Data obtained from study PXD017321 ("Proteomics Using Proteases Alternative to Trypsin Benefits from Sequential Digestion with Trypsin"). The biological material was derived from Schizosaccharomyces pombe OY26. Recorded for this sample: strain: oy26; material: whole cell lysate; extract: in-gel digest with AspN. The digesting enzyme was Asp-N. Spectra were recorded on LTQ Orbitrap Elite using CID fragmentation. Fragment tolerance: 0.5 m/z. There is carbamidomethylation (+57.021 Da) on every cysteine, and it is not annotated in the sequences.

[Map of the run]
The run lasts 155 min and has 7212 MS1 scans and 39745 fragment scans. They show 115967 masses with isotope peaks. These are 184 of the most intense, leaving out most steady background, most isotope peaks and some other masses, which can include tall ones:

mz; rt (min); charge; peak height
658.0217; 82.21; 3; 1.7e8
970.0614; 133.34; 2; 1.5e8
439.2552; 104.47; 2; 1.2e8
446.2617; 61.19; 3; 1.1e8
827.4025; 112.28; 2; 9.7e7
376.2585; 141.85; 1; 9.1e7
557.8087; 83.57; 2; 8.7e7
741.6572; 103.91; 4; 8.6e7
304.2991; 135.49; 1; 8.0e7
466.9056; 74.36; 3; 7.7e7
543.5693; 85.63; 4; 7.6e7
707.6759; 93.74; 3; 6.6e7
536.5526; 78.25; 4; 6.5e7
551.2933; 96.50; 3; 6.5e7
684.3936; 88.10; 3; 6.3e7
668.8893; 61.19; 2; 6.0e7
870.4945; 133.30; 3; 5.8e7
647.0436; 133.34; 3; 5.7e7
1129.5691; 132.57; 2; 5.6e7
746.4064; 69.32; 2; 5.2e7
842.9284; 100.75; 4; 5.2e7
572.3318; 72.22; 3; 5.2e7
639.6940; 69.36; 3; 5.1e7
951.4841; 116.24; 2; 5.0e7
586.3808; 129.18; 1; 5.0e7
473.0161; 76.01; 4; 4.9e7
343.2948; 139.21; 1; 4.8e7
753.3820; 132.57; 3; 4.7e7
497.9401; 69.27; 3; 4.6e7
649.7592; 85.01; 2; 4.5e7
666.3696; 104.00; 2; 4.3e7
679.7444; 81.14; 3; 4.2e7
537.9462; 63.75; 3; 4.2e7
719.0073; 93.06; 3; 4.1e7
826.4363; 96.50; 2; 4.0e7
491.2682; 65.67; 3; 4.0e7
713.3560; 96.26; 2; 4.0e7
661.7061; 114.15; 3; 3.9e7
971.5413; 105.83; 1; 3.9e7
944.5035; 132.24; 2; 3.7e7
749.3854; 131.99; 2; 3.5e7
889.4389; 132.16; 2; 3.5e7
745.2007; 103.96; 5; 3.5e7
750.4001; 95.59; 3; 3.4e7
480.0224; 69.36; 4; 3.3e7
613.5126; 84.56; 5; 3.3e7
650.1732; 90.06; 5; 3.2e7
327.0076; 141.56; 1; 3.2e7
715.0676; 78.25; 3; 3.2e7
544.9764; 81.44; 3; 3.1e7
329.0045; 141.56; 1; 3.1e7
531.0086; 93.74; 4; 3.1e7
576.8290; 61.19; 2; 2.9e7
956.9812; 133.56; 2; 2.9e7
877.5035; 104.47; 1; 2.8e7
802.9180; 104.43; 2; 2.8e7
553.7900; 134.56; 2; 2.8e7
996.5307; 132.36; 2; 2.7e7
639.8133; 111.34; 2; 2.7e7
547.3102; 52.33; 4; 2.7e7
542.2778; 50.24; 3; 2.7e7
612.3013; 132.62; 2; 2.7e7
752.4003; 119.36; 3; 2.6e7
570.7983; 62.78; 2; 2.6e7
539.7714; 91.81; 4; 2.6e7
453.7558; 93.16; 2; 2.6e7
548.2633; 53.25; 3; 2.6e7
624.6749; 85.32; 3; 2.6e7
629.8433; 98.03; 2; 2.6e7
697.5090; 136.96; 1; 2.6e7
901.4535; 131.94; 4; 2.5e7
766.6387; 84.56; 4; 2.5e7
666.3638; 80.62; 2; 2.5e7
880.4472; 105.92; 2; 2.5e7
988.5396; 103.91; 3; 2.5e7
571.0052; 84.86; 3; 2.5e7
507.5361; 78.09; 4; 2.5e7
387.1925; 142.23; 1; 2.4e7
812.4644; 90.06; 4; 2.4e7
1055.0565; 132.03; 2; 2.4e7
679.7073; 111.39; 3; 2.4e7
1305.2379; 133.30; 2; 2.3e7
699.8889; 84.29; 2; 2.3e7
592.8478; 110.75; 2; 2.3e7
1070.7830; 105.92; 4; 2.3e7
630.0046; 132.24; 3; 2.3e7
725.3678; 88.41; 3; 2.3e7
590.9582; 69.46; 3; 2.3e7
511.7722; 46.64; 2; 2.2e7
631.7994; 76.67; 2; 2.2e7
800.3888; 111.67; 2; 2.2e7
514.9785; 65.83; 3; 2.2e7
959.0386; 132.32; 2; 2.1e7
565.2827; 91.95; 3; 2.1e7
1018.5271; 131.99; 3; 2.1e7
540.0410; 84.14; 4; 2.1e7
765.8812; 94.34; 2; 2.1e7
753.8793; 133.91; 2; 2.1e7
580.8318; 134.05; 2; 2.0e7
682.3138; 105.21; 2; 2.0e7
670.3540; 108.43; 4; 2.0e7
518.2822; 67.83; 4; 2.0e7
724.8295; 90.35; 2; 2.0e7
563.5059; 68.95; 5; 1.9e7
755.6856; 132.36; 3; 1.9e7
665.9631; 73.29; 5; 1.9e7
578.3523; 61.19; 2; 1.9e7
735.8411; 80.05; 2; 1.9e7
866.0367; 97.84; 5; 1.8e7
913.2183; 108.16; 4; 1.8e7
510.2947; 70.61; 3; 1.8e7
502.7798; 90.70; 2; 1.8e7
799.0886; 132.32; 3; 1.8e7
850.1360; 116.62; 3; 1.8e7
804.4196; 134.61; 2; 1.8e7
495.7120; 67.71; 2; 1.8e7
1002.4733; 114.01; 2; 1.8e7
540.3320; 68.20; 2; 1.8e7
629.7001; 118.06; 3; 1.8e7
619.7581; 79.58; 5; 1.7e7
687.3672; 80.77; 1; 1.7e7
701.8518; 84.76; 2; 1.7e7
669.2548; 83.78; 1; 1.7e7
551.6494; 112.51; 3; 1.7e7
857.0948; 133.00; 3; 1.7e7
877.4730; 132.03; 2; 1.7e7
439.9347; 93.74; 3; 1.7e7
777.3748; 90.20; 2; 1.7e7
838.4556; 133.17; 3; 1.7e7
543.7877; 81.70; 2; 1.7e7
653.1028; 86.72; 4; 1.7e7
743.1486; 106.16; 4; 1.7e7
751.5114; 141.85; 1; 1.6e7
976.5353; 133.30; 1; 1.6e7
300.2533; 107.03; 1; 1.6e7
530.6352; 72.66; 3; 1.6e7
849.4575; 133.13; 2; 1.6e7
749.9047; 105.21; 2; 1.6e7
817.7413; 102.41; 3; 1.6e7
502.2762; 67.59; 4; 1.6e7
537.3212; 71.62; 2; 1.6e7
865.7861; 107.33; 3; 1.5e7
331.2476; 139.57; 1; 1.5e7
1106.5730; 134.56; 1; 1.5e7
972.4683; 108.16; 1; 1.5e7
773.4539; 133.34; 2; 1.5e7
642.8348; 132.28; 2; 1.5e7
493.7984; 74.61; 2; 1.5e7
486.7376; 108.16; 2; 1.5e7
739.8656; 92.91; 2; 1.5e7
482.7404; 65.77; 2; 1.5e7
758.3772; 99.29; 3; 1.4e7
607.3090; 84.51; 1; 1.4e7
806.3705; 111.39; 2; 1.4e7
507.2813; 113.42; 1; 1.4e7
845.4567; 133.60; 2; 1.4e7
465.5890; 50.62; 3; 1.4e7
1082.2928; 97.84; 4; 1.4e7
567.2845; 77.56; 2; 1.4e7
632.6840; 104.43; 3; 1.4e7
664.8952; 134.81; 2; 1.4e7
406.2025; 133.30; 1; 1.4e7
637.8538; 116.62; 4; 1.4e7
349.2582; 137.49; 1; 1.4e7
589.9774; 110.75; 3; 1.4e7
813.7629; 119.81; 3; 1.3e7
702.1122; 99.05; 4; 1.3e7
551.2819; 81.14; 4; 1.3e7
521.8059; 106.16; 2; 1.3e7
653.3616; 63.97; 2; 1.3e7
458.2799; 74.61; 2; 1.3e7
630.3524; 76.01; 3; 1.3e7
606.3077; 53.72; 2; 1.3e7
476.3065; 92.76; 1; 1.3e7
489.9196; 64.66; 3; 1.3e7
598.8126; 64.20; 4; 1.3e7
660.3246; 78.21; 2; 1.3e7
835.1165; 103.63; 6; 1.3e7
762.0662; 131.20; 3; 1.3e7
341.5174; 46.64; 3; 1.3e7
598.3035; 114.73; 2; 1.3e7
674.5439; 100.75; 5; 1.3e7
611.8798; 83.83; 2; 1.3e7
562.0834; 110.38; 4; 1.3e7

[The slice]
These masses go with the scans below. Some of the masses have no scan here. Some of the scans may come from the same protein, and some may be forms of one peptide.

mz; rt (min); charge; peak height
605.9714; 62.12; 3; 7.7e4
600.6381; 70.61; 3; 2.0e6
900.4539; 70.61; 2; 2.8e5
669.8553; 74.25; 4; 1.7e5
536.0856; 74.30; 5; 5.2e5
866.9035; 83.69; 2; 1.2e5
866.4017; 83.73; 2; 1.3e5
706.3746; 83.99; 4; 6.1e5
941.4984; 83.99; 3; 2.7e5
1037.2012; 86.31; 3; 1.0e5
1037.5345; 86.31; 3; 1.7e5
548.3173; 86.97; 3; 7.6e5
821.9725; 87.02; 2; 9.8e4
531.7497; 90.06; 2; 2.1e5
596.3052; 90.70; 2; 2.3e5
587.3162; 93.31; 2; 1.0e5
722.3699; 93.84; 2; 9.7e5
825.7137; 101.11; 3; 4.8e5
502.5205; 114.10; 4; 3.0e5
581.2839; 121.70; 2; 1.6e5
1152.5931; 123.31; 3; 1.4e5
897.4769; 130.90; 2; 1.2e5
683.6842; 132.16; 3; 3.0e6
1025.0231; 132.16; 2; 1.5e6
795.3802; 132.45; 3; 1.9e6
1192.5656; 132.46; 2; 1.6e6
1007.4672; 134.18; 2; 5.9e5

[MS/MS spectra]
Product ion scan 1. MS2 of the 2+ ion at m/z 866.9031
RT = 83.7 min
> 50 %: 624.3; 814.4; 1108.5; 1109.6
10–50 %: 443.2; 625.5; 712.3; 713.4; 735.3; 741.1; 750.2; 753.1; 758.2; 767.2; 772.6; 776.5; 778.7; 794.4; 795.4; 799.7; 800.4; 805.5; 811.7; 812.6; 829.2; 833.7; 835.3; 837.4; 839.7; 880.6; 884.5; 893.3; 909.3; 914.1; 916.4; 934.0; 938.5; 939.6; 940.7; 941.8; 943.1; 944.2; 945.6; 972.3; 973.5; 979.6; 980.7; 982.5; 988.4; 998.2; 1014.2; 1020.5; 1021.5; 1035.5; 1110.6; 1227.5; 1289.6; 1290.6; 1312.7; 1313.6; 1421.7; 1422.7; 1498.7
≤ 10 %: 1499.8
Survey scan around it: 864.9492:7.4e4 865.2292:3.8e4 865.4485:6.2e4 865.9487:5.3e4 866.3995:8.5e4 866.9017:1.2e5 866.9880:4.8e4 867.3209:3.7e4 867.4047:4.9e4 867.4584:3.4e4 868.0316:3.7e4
Candidate: DRPLTEPEPNYWQS picked at isotope +1
How sure: moderate
Peaks accounted for:
712.3 b6
713.4 b6 M+1
794.4 y6
795.4 y6 M+1
938.5 b8
939.6 b8 M+1
1020.5 y8
1021.5 y8 M+1
1035.5 b9
1312.7 b11
1313.6 b11 M+1
1498.7 b12
1499.8 b12 M+1

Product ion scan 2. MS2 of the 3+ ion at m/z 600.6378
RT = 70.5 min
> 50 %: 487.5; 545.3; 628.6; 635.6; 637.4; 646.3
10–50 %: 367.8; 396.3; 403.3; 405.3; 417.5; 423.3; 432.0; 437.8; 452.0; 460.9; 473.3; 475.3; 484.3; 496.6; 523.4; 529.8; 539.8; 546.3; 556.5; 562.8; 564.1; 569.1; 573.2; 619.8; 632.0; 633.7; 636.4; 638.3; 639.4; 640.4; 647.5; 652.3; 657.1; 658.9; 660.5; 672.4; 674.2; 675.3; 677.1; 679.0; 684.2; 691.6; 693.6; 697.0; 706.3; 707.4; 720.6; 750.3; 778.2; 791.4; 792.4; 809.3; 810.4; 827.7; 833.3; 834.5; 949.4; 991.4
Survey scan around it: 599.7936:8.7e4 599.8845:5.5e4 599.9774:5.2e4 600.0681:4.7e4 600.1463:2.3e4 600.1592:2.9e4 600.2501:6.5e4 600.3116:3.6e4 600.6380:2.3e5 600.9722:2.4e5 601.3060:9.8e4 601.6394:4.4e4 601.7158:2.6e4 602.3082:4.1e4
Candidate: DVKYMPVSAYTGQNVK
How sure: very high
Peaks accounted for:
367.8 b6^2
405.3 y7^2
460.9 b8^2
484.3 y9^2
545.3 y5
546.3 y5 M+1
628.6 b11^2
637.4 b5
638.3 b5 M+1
646.3 y6
647.5 y6 M+1
706.3 a6
791.4 y7-18
792.4 y7-18 M+1
809.3 y7
810.4 y7 M+1
827.7 b15^2
833.3 b7
834.5 b7 M+1
991.4 b9

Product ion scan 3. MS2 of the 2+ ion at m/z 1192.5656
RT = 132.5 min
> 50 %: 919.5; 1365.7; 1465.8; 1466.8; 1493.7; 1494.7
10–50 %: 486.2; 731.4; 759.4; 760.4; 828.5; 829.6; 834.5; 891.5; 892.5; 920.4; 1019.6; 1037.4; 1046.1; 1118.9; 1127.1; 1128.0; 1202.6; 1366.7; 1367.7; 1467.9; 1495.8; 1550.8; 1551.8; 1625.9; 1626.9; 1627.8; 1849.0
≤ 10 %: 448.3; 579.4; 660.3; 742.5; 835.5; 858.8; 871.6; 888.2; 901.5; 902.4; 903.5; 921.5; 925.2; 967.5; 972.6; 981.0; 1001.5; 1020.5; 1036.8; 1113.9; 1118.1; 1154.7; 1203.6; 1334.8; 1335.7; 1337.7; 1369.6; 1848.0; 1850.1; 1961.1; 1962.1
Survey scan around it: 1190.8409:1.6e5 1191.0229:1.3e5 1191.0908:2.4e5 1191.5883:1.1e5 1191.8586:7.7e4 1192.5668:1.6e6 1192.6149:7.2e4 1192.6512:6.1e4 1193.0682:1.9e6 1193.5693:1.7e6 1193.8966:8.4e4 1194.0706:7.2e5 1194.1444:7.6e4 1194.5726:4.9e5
Candidate: DRVDSSVCPWYQGPSLLEYL
How sure: very high
Peaks accounted for:
486.2 b4
660.3 b6
731.4 a7
742.5 b7-17
759.4 b7
760.4 b7 M+1
834.5 y7
835.5 y7 M+1
891.5 y8
892.5 y8 M+1
901.5 b8-18
902.4 b8-17
919.5 b8
920.4 b8 M+1
981.0 b17^2
1001.5 y9-18
1019.6 y9
1020.5 y9 M+1
1127.1 b19^2
1202.6 b10
1203.6 b10 M+1
1337.7 a11
1365.7 b11
1366.7 b11 M+1
1465.8 y12
1466.8 y12 M+1
1493.7 b12
1494.7 b12 M+1
1550.8 b13
1551.8 b13 M+1
1625.9 y13
1626.9 y13 M+1
1848.0 b16
1961.1 b17
1962.1 b17 M+1

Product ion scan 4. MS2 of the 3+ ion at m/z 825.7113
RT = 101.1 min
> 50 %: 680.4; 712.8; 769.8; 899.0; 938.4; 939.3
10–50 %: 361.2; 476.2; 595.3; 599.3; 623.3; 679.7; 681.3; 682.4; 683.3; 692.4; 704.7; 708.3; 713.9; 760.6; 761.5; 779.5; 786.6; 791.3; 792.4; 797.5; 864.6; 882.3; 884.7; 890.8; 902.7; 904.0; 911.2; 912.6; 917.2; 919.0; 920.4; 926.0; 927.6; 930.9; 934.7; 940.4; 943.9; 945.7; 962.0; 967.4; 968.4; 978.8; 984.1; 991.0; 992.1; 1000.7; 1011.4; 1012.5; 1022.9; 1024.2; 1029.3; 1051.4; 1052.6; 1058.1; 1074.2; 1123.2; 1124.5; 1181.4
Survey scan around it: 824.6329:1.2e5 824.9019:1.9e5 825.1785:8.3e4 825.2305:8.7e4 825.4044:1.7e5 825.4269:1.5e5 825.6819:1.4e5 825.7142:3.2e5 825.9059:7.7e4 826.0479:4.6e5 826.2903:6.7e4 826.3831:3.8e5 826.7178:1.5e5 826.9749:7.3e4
Candidate: DDVRLPEGELGNEIEEGFDEGR
How sure: very high
Peaks accounted for:
361.2 y3
476.2 y4
599.3 b5
623.3 y5
680.4 y6
681.3 y6 M+1
712.8 b13^2
769.8 b14^2
797.5 y14^2 or a7
920.4 y8-18
938.4 y8
939.3 y8 M+1
1000.7 b18^2
1011.4 b9
1012.5 b9 M+1
1051.4 y9
1058.1 b19^2
1123.2 y20^2
1124.5 b10

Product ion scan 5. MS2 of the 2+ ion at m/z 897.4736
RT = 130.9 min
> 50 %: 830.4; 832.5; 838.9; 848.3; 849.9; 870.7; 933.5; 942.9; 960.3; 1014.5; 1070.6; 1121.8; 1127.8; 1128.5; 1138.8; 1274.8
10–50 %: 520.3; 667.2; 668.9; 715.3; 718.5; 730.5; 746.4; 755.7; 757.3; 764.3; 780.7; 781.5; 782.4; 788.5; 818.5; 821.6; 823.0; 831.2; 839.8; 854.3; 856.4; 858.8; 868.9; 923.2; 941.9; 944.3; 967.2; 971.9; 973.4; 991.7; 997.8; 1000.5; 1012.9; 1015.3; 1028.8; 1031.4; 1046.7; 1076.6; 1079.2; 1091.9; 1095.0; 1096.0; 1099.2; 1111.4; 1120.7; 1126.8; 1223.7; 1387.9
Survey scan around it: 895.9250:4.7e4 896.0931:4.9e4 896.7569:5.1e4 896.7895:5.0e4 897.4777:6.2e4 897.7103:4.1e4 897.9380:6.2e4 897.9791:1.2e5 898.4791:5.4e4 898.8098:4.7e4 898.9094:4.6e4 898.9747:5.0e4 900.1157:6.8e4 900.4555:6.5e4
Candidate: DAGKSTLGGNILFLTGMV
How sure: high
Peaks accounted for:
520.3 y5
730.5 b8
780.7 y7
1121.8 y11
1127.8 b12
1274.8 b13
1387.9 b14

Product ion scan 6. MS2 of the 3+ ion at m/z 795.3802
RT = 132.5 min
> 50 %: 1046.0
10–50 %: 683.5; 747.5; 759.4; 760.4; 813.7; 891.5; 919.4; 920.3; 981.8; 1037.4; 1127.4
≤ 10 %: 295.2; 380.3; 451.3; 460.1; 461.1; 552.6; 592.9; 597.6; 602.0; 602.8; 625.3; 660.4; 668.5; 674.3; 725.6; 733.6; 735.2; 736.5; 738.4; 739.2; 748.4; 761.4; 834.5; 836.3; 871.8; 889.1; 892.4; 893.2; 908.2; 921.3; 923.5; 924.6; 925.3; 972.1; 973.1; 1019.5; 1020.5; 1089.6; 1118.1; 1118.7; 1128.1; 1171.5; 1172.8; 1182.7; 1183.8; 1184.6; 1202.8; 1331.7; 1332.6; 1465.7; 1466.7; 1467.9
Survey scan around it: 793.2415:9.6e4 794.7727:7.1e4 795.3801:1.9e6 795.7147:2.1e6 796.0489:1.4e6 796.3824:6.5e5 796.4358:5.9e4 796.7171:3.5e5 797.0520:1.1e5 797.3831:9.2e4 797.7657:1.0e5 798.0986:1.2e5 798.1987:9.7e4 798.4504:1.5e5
The same neutral mass as scan 3, in a different charge state and at about the same time. Recurring here: scan 3's b6, b7, b8, b19^2, y7, y8, y9 and y12.
Candidate: DRVDSSVCPWYQGPSLLEYL
How sure: very high
Peaks accounted for:
295.2 y2
380.3 b7^2
602.0 b10^2
660.4 b6
674.3 b11-18^2
683.5 b11^2
747.5 b12^2
759.4 b7
760.4 b7 M+1
834.5 y7
891.5 y8
892.4 y8 M+1
919.4 b8
920.3 b8 M+1
924.6 b16^2
1019.5 y9
1020.5 y9 M+1
1127.4 b19^2
1182.7 y10
1465.7 y12
1466.7 y12 M+1

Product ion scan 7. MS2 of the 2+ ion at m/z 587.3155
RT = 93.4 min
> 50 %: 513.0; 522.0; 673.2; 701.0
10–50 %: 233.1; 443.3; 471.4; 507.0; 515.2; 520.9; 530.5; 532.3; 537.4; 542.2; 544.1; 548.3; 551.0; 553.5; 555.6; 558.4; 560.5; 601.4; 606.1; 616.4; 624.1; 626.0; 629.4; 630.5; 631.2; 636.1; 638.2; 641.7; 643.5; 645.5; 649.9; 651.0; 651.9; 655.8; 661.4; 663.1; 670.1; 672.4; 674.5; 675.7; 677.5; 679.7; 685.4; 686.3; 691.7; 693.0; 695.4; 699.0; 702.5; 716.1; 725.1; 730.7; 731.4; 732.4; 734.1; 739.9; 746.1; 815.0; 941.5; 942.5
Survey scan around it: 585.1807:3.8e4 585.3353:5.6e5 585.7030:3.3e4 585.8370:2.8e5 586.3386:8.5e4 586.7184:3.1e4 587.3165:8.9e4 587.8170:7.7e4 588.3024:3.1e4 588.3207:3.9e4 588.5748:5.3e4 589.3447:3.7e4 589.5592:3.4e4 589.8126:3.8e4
Candidate: DPFNRTPLTL
How sure: moderate
Peaks accounted for:
233.1 y2
443.3 y4
522.0 b9^2
630.5 b5
731.4 b6
732.4 b6 M+1
941.5 b8
942.5 b8 M+1

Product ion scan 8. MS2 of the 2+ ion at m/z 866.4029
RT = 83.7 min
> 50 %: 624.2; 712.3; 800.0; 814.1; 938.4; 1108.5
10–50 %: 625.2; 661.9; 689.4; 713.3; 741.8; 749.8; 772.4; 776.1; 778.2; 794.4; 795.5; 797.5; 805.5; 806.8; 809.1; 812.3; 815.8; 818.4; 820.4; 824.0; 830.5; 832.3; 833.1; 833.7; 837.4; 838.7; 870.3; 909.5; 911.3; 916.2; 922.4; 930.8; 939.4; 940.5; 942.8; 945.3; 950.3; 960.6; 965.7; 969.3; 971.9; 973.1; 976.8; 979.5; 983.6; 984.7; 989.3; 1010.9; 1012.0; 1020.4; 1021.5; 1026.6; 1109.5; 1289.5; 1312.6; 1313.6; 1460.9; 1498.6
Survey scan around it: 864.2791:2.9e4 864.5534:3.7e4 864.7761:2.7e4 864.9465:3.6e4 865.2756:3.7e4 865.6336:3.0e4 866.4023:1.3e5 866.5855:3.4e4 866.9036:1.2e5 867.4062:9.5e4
Candidate: DRPLTEPEPNYWQS
How sure: very high
Peaks accounted for:
712.3 b6
713.3 b6 M+1
794.4 y6
795.5 y6 M+1
809.1 y13^2
938.4 b8
939.4 b8 M+1
1020.4 y8
1021.5 y8 M+1
1312.6 b11
1313.6 b11 M+1
1498.6 b12

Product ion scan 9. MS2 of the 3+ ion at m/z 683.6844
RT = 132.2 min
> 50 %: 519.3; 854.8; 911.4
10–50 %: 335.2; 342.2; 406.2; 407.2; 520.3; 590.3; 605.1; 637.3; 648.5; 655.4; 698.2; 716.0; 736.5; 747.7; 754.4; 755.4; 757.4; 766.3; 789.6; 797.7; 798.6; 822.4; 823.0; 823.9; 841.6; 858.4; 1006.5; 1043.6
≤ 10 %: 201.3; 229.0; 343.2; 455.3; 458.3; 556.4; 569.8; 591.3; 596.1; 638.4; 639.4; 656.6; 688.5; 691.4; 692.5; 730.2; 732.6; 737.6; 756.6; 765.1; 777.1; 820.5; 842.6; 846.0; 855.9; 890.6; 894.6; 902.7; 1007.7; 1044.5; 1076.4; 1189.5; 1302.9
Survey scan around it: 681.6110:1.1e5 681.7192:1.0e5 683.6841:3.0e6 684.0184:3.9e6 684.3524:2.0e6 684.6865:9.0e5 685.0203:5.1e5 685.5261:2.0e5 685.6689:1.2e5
Candidate: DLIITVVSAMGEETALACR
How sure: very high
Peaks accounted for:
201.3 a2
229.0 b2
335.2 y2
342.2 b3
406.2 y3
407.2 y3 M+1
455.3 b4
519.3 y4
520.3 y4 M+1
556.4 b5
569.8 y10^2
590.3 y5
591.3 y5 M+1
605.1 y11^2
639.4 y12-18^2
648.5 y12^2
655.4 b6
691.4 y6
698.2 y13^2
736.5 b7-18
737.6 b7-18 M+1
747.7 y14^2
754.4 b7
757.4 b15-18^2 or b15-17^2
766.3 b15^2
797.7 y15^2
820.5 y7
822.4 b16^2
841.6 b8
854.8 y16^2
858.4 b17^2
894.6 b9-18
911.4 y17^2
1006.5 y9
1007.7 y9 M+1
1043.6 b10
1044.5 b10 M+1

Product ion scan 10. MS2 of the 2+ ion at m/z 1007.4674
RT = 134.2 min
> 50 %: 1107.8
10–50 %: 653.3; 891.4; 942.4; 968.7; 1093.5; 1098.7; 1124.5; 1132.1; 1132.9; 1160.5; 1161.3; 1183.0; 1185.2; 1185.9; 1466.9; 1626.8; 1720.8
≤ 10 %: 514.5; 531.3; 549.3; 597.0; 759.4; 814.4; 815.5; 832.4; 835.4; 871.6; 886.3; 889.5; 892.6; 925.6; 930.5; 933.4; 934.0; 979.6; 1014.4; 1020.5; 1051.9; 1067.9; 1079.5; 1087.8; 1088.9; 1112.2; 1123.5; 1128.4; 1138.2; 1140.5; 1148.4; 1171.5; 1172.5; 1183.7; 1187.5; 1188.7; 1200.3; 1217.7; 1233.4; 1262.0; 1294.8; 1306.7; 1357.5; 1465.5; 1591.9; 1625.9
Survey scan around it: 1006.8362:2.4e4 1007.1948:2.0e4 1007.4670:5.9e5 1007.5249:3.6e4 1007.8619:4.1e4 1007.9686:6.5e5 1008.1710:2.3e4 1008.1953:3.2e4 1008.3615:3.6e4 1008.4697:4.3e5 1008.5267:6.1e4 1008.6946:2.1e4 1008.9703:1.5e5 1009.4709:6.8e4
Candidate: not identified

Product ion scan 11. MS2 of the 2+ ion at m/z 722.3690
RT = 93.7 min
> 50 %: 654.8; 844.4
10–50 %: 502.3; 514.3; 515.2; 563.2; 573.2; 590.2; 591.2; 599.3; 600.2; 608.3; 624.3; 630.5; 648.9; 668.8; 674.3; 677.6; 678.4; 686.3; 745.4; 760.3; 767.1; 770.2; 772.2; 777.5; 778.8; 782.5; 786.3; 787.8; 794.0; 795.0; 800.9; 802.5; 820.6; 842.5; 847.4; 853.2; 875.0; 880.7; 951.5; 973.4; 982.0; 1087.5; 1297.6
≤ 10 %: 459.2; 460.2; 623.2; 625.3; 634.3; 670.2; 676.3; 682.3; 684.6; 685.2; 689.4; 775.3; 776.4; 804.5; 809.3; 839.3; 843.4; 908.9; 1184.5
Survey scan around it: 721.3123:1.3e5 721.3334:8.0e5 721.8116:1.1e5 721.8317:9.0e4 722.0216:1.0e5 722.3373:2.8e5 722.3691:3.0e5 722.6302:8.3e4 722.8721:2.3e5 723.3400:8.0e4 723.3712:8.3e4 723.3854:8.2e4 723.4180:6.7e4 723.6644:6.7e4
Candidate: DLQNEVDQELLK
How sure: very high
Peaks accounted for:
502.3 y4
600.2 b5
608.3 y10^2
682.3 b6-17
745.4 y6
844.4 y7
973.4 y8
1087.5 y9
1184.5 b10
1297.6 b11

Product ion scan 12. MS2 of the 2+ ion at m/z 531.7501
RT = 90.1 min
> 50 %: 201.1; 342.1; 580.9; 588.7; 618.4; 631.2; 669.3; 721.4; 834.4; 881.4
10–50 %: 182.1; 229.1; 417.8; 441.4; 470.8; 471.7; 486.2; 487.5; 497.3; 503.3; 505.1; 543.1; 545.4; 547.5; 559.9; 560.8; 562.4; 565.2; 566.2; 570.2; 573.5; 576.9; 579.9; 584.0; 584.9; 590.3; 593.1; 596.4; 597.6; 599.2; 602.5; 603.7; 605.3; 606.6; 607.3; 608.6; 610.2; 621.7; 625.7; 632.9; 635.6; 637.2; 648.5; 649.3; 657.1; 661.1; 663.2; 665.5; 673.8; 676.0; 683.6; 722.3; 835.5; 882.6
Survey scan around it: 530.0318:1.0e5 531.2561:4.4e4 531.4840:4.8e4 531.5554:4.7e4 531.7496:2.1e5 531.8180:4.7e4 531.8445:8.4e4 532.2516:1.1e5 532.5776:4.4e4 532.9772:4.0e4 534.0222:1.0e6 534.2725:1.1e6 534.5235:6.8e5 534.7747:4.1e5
Candidate: DILEHICY
How sure: very high
Peaks accounted for:
182.1 y1
201.1 a2
229.1 b2
342.1 y2
417.8 y6^2
590.3 b5-18
721.4 y5 or b6
834.4 y6
835.5 y6 M+1
881.4 b7
882.6 b7 M+1

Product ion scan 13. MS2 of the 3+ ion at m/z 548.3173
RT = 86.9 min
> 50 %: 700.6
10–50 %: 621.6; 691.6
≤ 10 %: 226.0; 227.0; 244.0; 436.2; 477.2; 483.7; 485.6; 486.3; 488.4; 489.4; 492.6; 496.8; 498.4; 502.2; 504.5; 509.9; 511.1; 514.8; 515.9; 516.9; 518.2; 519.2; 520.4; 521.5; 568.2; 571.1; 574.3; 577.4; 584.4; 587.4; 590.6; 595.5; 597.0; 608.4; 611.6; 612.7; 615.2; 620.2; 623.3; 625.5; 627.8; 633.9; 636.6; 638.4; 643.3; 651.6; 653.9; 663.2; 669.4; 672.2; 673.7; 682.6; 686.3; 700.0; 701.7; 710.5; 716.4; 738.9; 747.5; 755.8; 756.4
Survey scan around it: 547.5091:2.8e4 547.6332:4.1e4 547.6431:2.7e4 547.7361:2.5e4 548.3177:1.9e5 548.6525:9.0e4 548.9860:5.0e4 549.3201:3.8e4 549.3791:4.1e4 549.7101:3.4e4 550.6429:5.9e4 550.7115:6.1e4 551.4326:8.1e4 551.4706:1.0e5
Candidate: DQGTTVAVGKVVKILD
How sure: very high
Peaks accounted for:
244.0 b2
587.4 y5
621.6 y12^2
633.9 b13-17^2 or b13-18^2
672.2 y13^2
691.6 y14-18^2
700.6 y14^2

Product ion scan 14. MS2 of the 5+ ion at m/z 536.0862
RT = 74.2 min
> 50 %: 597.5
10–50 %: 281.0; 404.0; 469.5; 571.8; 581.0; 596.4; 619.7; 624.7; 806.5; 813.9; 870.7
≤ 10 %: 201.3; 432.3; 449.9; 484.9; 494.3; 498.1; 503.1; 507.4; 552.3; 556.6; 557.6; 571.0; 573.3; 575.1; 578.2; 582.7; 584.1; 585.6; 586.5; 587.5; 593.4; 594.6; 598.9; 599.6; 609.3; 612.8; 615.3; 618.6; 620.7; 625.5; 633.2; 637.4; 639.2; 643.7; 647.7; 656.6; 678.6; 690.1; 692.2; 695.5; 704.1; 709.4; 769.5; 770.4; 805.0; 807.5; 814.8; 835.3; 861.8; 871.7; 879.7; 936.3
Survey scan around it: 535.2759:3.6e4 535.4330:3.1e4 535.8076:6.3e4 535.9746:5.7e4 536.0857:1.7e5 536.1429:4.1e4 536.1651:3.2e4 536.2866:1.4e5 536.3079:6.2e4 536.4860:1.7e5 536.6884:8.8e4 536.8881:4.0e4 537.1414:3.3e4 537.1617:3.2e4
Candidate: DSMTHLERKVNAPFIMPIASKYK
How sure: high
Peaks accounted for:
404.0 y7^2
469.5 y8^2
581.0 b15^3
596.4 y5
599.6 b10^2 or y10^2
624.7 b16^3
692.2 b12^2
709.4 y6
806.5 y7
807.5 y7 M+1
813.9 b14^2
870.7 b15^2

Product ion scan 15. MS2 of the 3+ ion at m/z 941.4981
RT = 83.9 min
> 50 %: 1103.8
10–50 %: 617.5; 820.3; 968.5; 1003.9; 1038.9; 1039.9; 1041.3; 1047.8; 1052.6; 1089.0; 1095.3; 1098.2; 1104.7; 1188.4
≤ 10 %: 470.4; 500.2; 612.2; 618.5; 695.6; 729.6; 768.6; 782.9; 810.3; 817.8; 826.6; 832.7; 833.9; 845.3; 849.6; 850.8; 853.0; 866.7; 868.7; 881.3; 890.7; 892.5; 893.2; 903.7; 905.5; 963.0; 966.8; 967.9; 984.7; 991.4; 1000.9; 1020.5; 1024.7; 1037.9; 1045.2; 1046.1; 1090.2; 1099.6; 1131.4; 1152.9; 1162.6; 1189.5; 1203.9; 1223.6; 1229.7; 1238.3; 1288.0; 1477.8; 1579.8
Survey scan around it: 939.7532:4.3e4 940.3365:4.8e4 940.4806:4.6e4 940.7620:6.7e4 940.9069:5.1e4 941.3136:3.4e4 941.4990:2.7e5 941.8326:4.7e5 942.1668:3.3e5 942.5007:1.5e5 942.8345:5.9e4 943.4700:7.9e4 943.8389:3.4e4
Candidate: DAELAKTPSAPAAALKKAAEAAEPATVTE
How sure: very high
Peaks accounted for:
500.2 b5
617.5 y6
618.5 y6 M+1
729.6 b7
826.6 b8
832.7 b17^2
968.5 b20^2
984.7 b10
1003.9 b21^2
1038.9 y22-18^2 or b22^2
1047.8 y22^2
1098.2 y23^2
1103.8 b23^2
1238.3 b26^2

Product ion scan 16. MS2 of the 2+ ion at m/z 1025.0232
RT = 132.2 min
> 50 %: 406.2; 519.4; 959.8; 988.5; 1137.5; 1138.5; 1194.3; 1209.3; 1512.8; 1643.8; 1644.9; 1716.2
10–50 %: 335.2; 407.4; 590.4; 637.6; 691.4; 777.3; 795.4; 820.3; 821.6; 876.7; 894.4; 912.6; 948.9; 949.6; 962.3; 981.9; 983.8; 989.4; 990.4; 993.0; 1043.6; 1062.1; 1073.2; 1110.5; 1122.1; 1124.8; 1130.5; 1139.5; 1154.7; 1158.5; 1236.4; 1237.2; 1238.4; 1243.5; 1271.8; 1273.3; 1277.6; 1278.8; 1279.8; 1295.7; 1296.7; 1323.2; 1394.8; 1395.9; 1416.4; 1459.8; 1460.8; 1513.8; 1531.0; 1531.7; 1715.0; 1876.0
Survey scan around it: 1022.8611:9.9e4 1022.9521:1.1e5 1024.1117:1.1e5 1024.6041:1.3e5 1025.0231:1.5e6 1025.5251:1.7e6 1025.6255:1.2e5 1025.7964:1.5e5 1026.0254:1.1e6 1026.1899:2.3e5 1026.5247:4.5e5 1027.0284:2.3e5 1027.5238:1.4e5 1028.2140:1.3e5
Same neutral mass as scan 9, at another charge and at about the same time. Recurring here: scan 9's b10, y2, y3, y4, y5, y6 and y7.
Candidate: DLIITVVSAMGEETALACR
How sure: very high
Peaks accounted for:
335.2 y2
406.2 y3
407.4 y3 M+1
519.4 y4
590.4 y5
691.4 y6
820.3 y7
912.6 b9
949.6 y8
1043.6 b10
1137.5 y10
1138.5 y10 M+1
1277.6 y12-18
1295.7 y12
1296.7 y12 M+1
1394.8 y13
1395.9 y13 M+1
1459.8 b14
1512.8 b15-18
1513.8 b15-18 M+1
1643.8 b16
1715.0 b17

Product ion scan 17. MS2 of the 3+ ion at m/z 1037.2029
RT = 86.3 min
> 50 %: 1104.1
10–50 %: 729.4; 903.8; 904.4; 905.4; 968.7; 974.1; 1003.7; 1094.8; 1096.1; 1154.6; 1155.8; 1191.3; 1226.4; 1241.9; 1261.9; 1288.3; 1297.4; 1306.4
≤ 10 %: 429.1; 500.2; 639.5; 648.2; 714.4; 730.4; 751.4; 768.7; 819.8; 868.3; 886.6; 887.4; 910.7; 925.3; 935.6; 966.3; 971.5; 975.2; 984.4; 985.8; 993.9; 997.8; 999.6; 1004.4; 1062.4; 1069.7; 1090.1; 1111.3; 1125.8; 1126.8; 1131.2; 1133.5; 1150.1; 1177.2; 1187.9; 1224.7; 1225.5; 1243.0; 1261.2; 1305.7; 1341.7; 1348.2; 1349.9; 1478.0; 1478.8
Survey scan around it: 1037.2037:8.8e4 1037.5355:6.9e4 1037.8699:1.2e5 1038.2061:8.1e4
Against scan 15, the neutral mass is about 287.11 Da heavier. Recurring here: scan 15's b5, b7, b10 and b21^2. Moved by the same mass, divided by the ion's charge: scan 15's y6 to 904.4 (y9 here), y22^2 to 1191.3 (y25^2 here), y23^2 to 1241.9 (y26^2 here).
Candidate: DAELAKTPSAPAAALKKAAEAAEPATVTEDAT
How sure: high
Peaks accounted for:
429.1 b4
500.2 b5
729.4 b7
730.4 b7 M+1
903.8 b19^2
904.4 y9
905.4 y9 M+1
974.1 b30^3
984.4 b10
1003.7 b21^2
1094.8 b23-18^2
1191.3 y25^2
1241.9 y26^2
1305.7 y27^2

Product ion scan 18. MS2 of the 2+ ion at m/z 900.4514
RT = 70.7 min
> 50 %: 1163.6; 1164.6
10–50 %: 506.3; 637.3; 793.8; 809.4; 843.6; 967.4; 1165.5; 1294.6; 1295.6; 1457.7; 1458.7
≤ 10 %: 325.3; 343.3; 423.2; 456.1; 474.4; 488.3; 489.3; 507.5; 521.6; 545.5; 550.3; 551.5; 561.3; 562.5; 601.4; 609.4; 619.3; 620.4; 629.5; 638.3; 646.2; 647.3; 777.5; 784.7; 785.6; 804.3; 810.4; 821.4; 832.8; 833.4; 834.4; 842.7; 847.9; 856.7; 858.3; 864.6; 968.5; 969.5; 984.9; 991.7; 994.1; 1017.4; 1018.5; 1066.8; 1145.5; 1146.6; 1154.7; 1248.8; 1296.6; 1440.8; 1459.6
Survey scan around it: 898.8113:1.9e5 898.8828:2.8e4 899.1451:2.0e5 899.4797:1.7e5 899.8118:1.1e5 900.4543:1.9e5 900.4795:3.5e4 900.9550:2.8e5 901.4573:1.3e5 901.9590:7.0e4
Same neutral mass as scan 2, in a different charge state and at about the same time. The peaks in common include that scan's b5, b7, y6 and y7.
Candidate: DVKYMPVSAYTGQNVK
How sure: very high
Peaks accounted for:
325.3 b3-18
488.3 y4 or b4-18
506.3 b4
507.5 b4 M+1
609.4 a5
619.3 b5-18
637.3 b5
638.3 b5 M+1
646.2 y6
647.3 y6 M+1
793.8 y14^2
809.4 y7
810.4 y7 M+1
833.4 b7
834.4 b7 M+1
967.4 y9
968.5 y9 M+1
1146.6 y11-17
1163.6 y11
1164.6 y11 M+1
1294.6 y12
1457.7 y13
1458.7 y13 M+1

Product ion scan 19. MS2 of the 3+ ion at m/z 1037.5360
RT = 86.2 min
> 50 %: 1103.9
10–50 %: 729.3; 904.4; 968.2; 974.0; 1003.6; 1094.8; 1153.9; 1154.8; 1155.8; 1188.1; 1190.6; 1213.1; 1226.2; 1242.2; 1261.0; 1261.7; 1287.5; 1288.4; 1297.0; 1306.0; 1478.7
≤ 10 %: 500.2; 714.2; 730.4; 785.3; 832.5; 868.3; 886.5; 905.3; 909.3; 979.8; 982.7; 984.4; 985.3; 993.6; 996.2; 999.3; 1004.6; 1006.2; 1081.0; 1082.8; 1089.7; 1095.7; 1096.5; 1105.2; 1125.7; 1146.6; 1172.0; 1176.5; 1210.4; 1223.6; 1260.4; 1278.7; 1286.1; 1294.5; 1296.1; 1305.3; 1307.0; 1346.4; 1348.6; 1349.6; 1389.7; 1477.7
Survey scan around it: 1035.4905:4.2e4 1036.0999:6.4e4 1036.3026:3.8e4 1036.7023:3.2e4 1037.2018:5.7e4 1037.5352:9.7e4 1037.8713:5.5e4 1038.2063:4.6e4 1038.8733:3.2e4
Candidate: DAELAKTPSAPAAALKKAAEAAEPATVTEDAT picked at isotope +1
How sure: high
Peaks accounted for:
500.2 b5
729.3 b7
730.4 b7 M+1
832.5 b17^2
868.3 b18^2
886.5 y9-18
904.4 y9
905.3 y9 M+1
968.2 b20^2
974.0 b30^3
979.8 y20^2
984.4 b10
1003.6 b21^2
1094.8 b23-18^2
1103.9 b23^2
1188.1 b25^2
1190.6 y25^2
1223.6 b13
1287.5 b27^2 or y13-17
1294.5 b14
1306.0 y27^2
1389.7 b15-18

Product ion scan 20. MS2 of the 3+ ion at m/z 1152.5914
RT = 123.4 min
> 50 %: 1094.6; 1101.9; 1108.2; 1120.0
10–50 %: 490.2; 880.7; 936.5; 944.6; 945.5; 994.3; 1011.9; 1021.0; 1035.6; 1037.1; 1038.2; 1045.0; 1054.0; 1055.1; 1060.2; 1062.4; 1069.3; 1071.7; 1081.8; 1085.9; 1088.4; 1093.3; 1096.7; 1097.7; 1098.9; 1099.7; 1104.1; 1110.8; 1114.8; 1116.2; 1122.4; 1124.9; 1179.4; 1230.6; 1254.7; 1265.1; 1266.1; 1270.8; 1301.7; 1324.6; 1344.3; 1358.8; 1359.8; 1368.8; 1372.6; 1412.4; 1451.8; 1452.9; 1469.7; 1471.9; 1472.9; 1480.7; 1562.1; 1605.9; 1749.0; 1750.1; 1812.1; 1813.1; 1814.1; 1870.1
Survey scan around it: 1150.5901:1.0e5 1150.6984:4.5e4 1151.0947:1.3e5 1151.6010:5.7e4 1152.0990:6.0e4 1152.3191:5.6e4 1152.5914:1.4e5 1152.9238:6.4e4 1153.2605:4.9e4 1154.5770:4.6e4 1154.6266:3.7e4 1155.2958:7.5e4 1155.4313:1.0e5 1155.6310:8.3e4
Candidate: DSLVQKGILKTLNWYQVTNPTETLSEYSVE
How sure: high
Peaks accounted for:
880.7 b15^2
936.5 b9-18
944.6 b16^2
994.3 b17^2
1035.6 b18-18^2
1045.0 b18^2
1101.9 b19^2
1254.7 y11
1265.1 b22^2
1368.8 y12
1372.6 b24^2
1469.7 y13
1480.7 b26^2
1562.1 b27^2 or y27-18^2

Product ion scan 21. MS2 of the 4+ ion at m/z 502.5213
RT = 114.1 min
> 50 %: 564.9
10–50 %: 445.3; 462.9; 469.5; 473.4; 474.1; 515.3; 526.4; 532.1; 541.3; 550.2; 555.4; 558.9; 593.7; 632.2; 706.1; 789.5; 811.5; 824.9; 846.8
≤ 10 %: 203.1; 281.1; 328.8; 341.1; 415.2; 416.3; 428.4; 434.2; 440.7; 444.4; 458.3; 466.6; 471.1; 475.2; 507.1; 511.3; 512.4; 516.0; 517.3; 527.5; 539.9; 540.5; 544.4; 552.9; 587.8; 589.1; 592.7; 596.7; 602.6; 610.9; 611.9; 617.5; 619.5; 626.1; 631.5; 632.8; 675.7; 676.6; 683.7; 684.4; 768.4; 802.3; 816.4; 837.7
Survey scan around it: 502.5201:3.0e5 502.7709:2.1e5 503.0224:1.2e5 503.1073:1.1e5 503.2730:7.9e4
Candidate: none found

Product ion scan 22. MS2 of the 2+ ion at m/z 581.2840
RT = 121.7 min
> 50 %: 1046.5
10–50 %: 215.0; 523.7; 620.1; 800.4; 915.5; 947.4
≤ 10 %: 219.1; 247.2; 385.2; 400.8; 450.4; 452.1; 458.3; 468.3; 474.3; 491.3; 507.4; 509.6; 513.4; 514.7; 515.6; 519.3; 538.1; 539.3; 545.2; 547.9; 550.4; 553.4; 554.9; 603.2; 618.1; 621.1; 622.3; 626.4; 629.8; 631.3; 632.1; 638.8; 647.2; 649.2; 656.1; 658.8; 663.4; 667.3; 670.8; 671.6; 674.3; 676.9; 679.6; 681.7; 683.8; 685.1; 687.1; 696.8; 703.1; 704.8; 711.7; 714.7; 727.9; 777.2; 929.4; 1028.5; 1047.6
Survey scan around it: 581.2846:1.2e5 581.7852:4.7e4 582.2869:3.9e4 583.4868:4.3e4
Candidate: MDPFSAQGIVP
How sure: low
Also possible: DMPFSAQGIVP, very low
Peaks accounted for under the best match:
215.0 y2
219.1 a2
385.2 y4
491.3 b4
649.2 b6
777.2 b7
800.4 y8-18
915.5 y9
929.4 b9-18
947.4 b9
1028.5 b10-18
1046.5 b10
1047.6 b10 M+1

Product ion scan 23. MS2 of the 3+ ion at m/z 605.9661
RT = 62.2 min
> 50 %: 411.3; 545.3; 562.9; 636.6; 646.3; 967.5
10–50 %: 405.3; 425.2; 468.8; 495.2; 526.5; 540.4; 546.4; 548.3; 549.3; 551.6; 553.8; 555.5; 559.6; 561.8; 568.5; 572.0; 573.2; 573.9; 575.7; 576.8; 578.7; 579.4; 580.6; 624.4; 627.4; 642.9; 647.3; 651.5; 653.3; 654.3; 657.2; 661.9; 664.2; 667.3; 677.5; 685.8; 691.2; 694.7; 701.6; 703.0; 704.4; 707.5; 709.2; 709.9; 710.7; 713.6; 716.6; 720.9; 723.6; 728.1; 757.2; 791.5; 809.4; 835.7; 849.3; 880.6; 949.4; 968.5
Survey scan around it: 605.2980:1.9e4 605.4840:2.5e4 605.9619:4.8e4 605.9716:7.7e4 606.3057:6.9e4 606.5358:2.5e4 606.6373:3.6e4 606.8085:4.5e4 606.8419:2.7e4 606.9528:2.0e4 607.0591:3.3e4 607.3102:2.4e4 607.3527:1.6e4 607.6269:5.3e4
Against scan 2, this peptide measures about 15.98 Da heavier. Recurring here: scan 2's y5, y6 and y7. Moved by the same mass, divided by the ion's charge: that scan's b5 to 653.3, b7 to 849.3, b8^2 to 468.8, b11^2 to 636.6.
Candidate: DVKYM[Oxidation]PVSAYTGQNVK
How sure: high
Peaks accounted for:
425.2 b7^2
468.8 b8^2
545.3 y5
546.4 y5 M+1
576.8 b10-18^2
636.6 b11^2
646.3 y6
647.3 y6 M+1
653.3 b5
654.3 b5 M+1
809.4 y7
849.3 b7
880.6 y8
967.5 y9
968.5 y9 M+1

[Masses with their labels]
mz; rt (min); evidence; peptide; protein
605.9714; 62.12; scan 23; DVKYM[Oxidation]PVSAYTGQNVK; sup35
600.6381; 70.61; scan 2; DVKYMPVSAYTGQNVK; sup35
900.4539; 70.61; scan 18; DVKYMPVSAYTGQNVK; sup35
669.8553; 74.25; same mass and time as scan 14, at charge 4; DSMTHLERKVNAPFIMPIASKYK; sup35
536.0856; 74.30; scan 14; DSMTHLERKVNAPFIMPIASKYK; sup35
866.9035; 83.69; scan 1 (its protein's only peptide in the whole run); DRPLTEPEPNYWQS picked at isotope +1 (uncertain); apl6, if the peptide is right (rests on one peptide)
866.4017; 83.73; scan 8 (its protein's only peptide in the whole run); DRPLTEPEPNYWQS; apl6 (rests on one peptide)
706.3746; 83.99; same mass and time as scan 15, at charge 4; DAELAKTPSAPAAALKKAAEAAEPATVTE; sup35
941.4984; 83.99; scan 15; DAELAKTPSAPAAALKKAAEAAEPATVTE; sup35
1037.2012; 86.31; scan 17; DAELAKTPSAPAAALKKAAEAAEPATVTEDAT; sup35
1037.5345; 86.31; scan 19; DAELAKTPSAPAAALKKAAEAAEPATVTEDAT picked at isotope +1; sup35
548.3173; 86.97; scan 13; DQGTTVAVGKVVKILD; sup35
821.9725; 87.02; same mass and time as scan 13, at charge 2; DQGTTVAVGKVVKILD; sup35
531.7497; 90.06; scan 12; DILEHICY; rpb2
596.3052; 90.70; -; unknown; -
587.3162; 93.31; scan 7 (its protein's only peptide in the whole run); DPFNRTPLTL (uncertain); ufd2, if the peptide is right (rests on one peptide)
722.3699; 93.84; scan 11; DLQNEVDQELLK; sup35
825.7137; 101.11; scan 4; DDVRLPEGELGNEIEEGFDEGR; tif51a
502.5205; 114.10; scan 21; unknown; -
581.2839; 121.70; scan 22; MDPFSAQGIVP (only a guess); -
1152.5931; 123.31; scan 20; DSLVQKGILKTLNWYQVTNPTETLSEYSVE; gcd10
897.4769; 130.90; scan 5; DAGKSTLGGNILFLTGMV; sup35
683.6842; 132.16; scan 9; DLIITVVSAMGEETALACR; tif51a
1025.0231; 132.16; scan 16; DLIITVVSAMGEETALACR; tif51a
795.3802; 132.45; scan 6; DRVDSSVCPWYQGPSLLEYL; sup35
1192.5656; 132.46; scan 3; DRVDSSVCPWYQGPSLLEYL; sup35
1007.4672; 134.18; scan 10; unknown; -

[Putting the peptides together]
- Scans 2, 3, 5, 6, 11, 13, 14, 15, 17, 18, 19 and 23: 8 peptides of Eukaryotic peptide chain release factor GTP-binding subunit (sup35, O74718). These scans cover residues 188-231, 248-265, 420-478 and 647-662 of its 662 residues.
- Scans 4, 9 and 16: 2 peptides of Eukaryotic translation initiation factor 5A-1 (tif51a, P56289). These scans cover residues 112-152 of its 157 residues.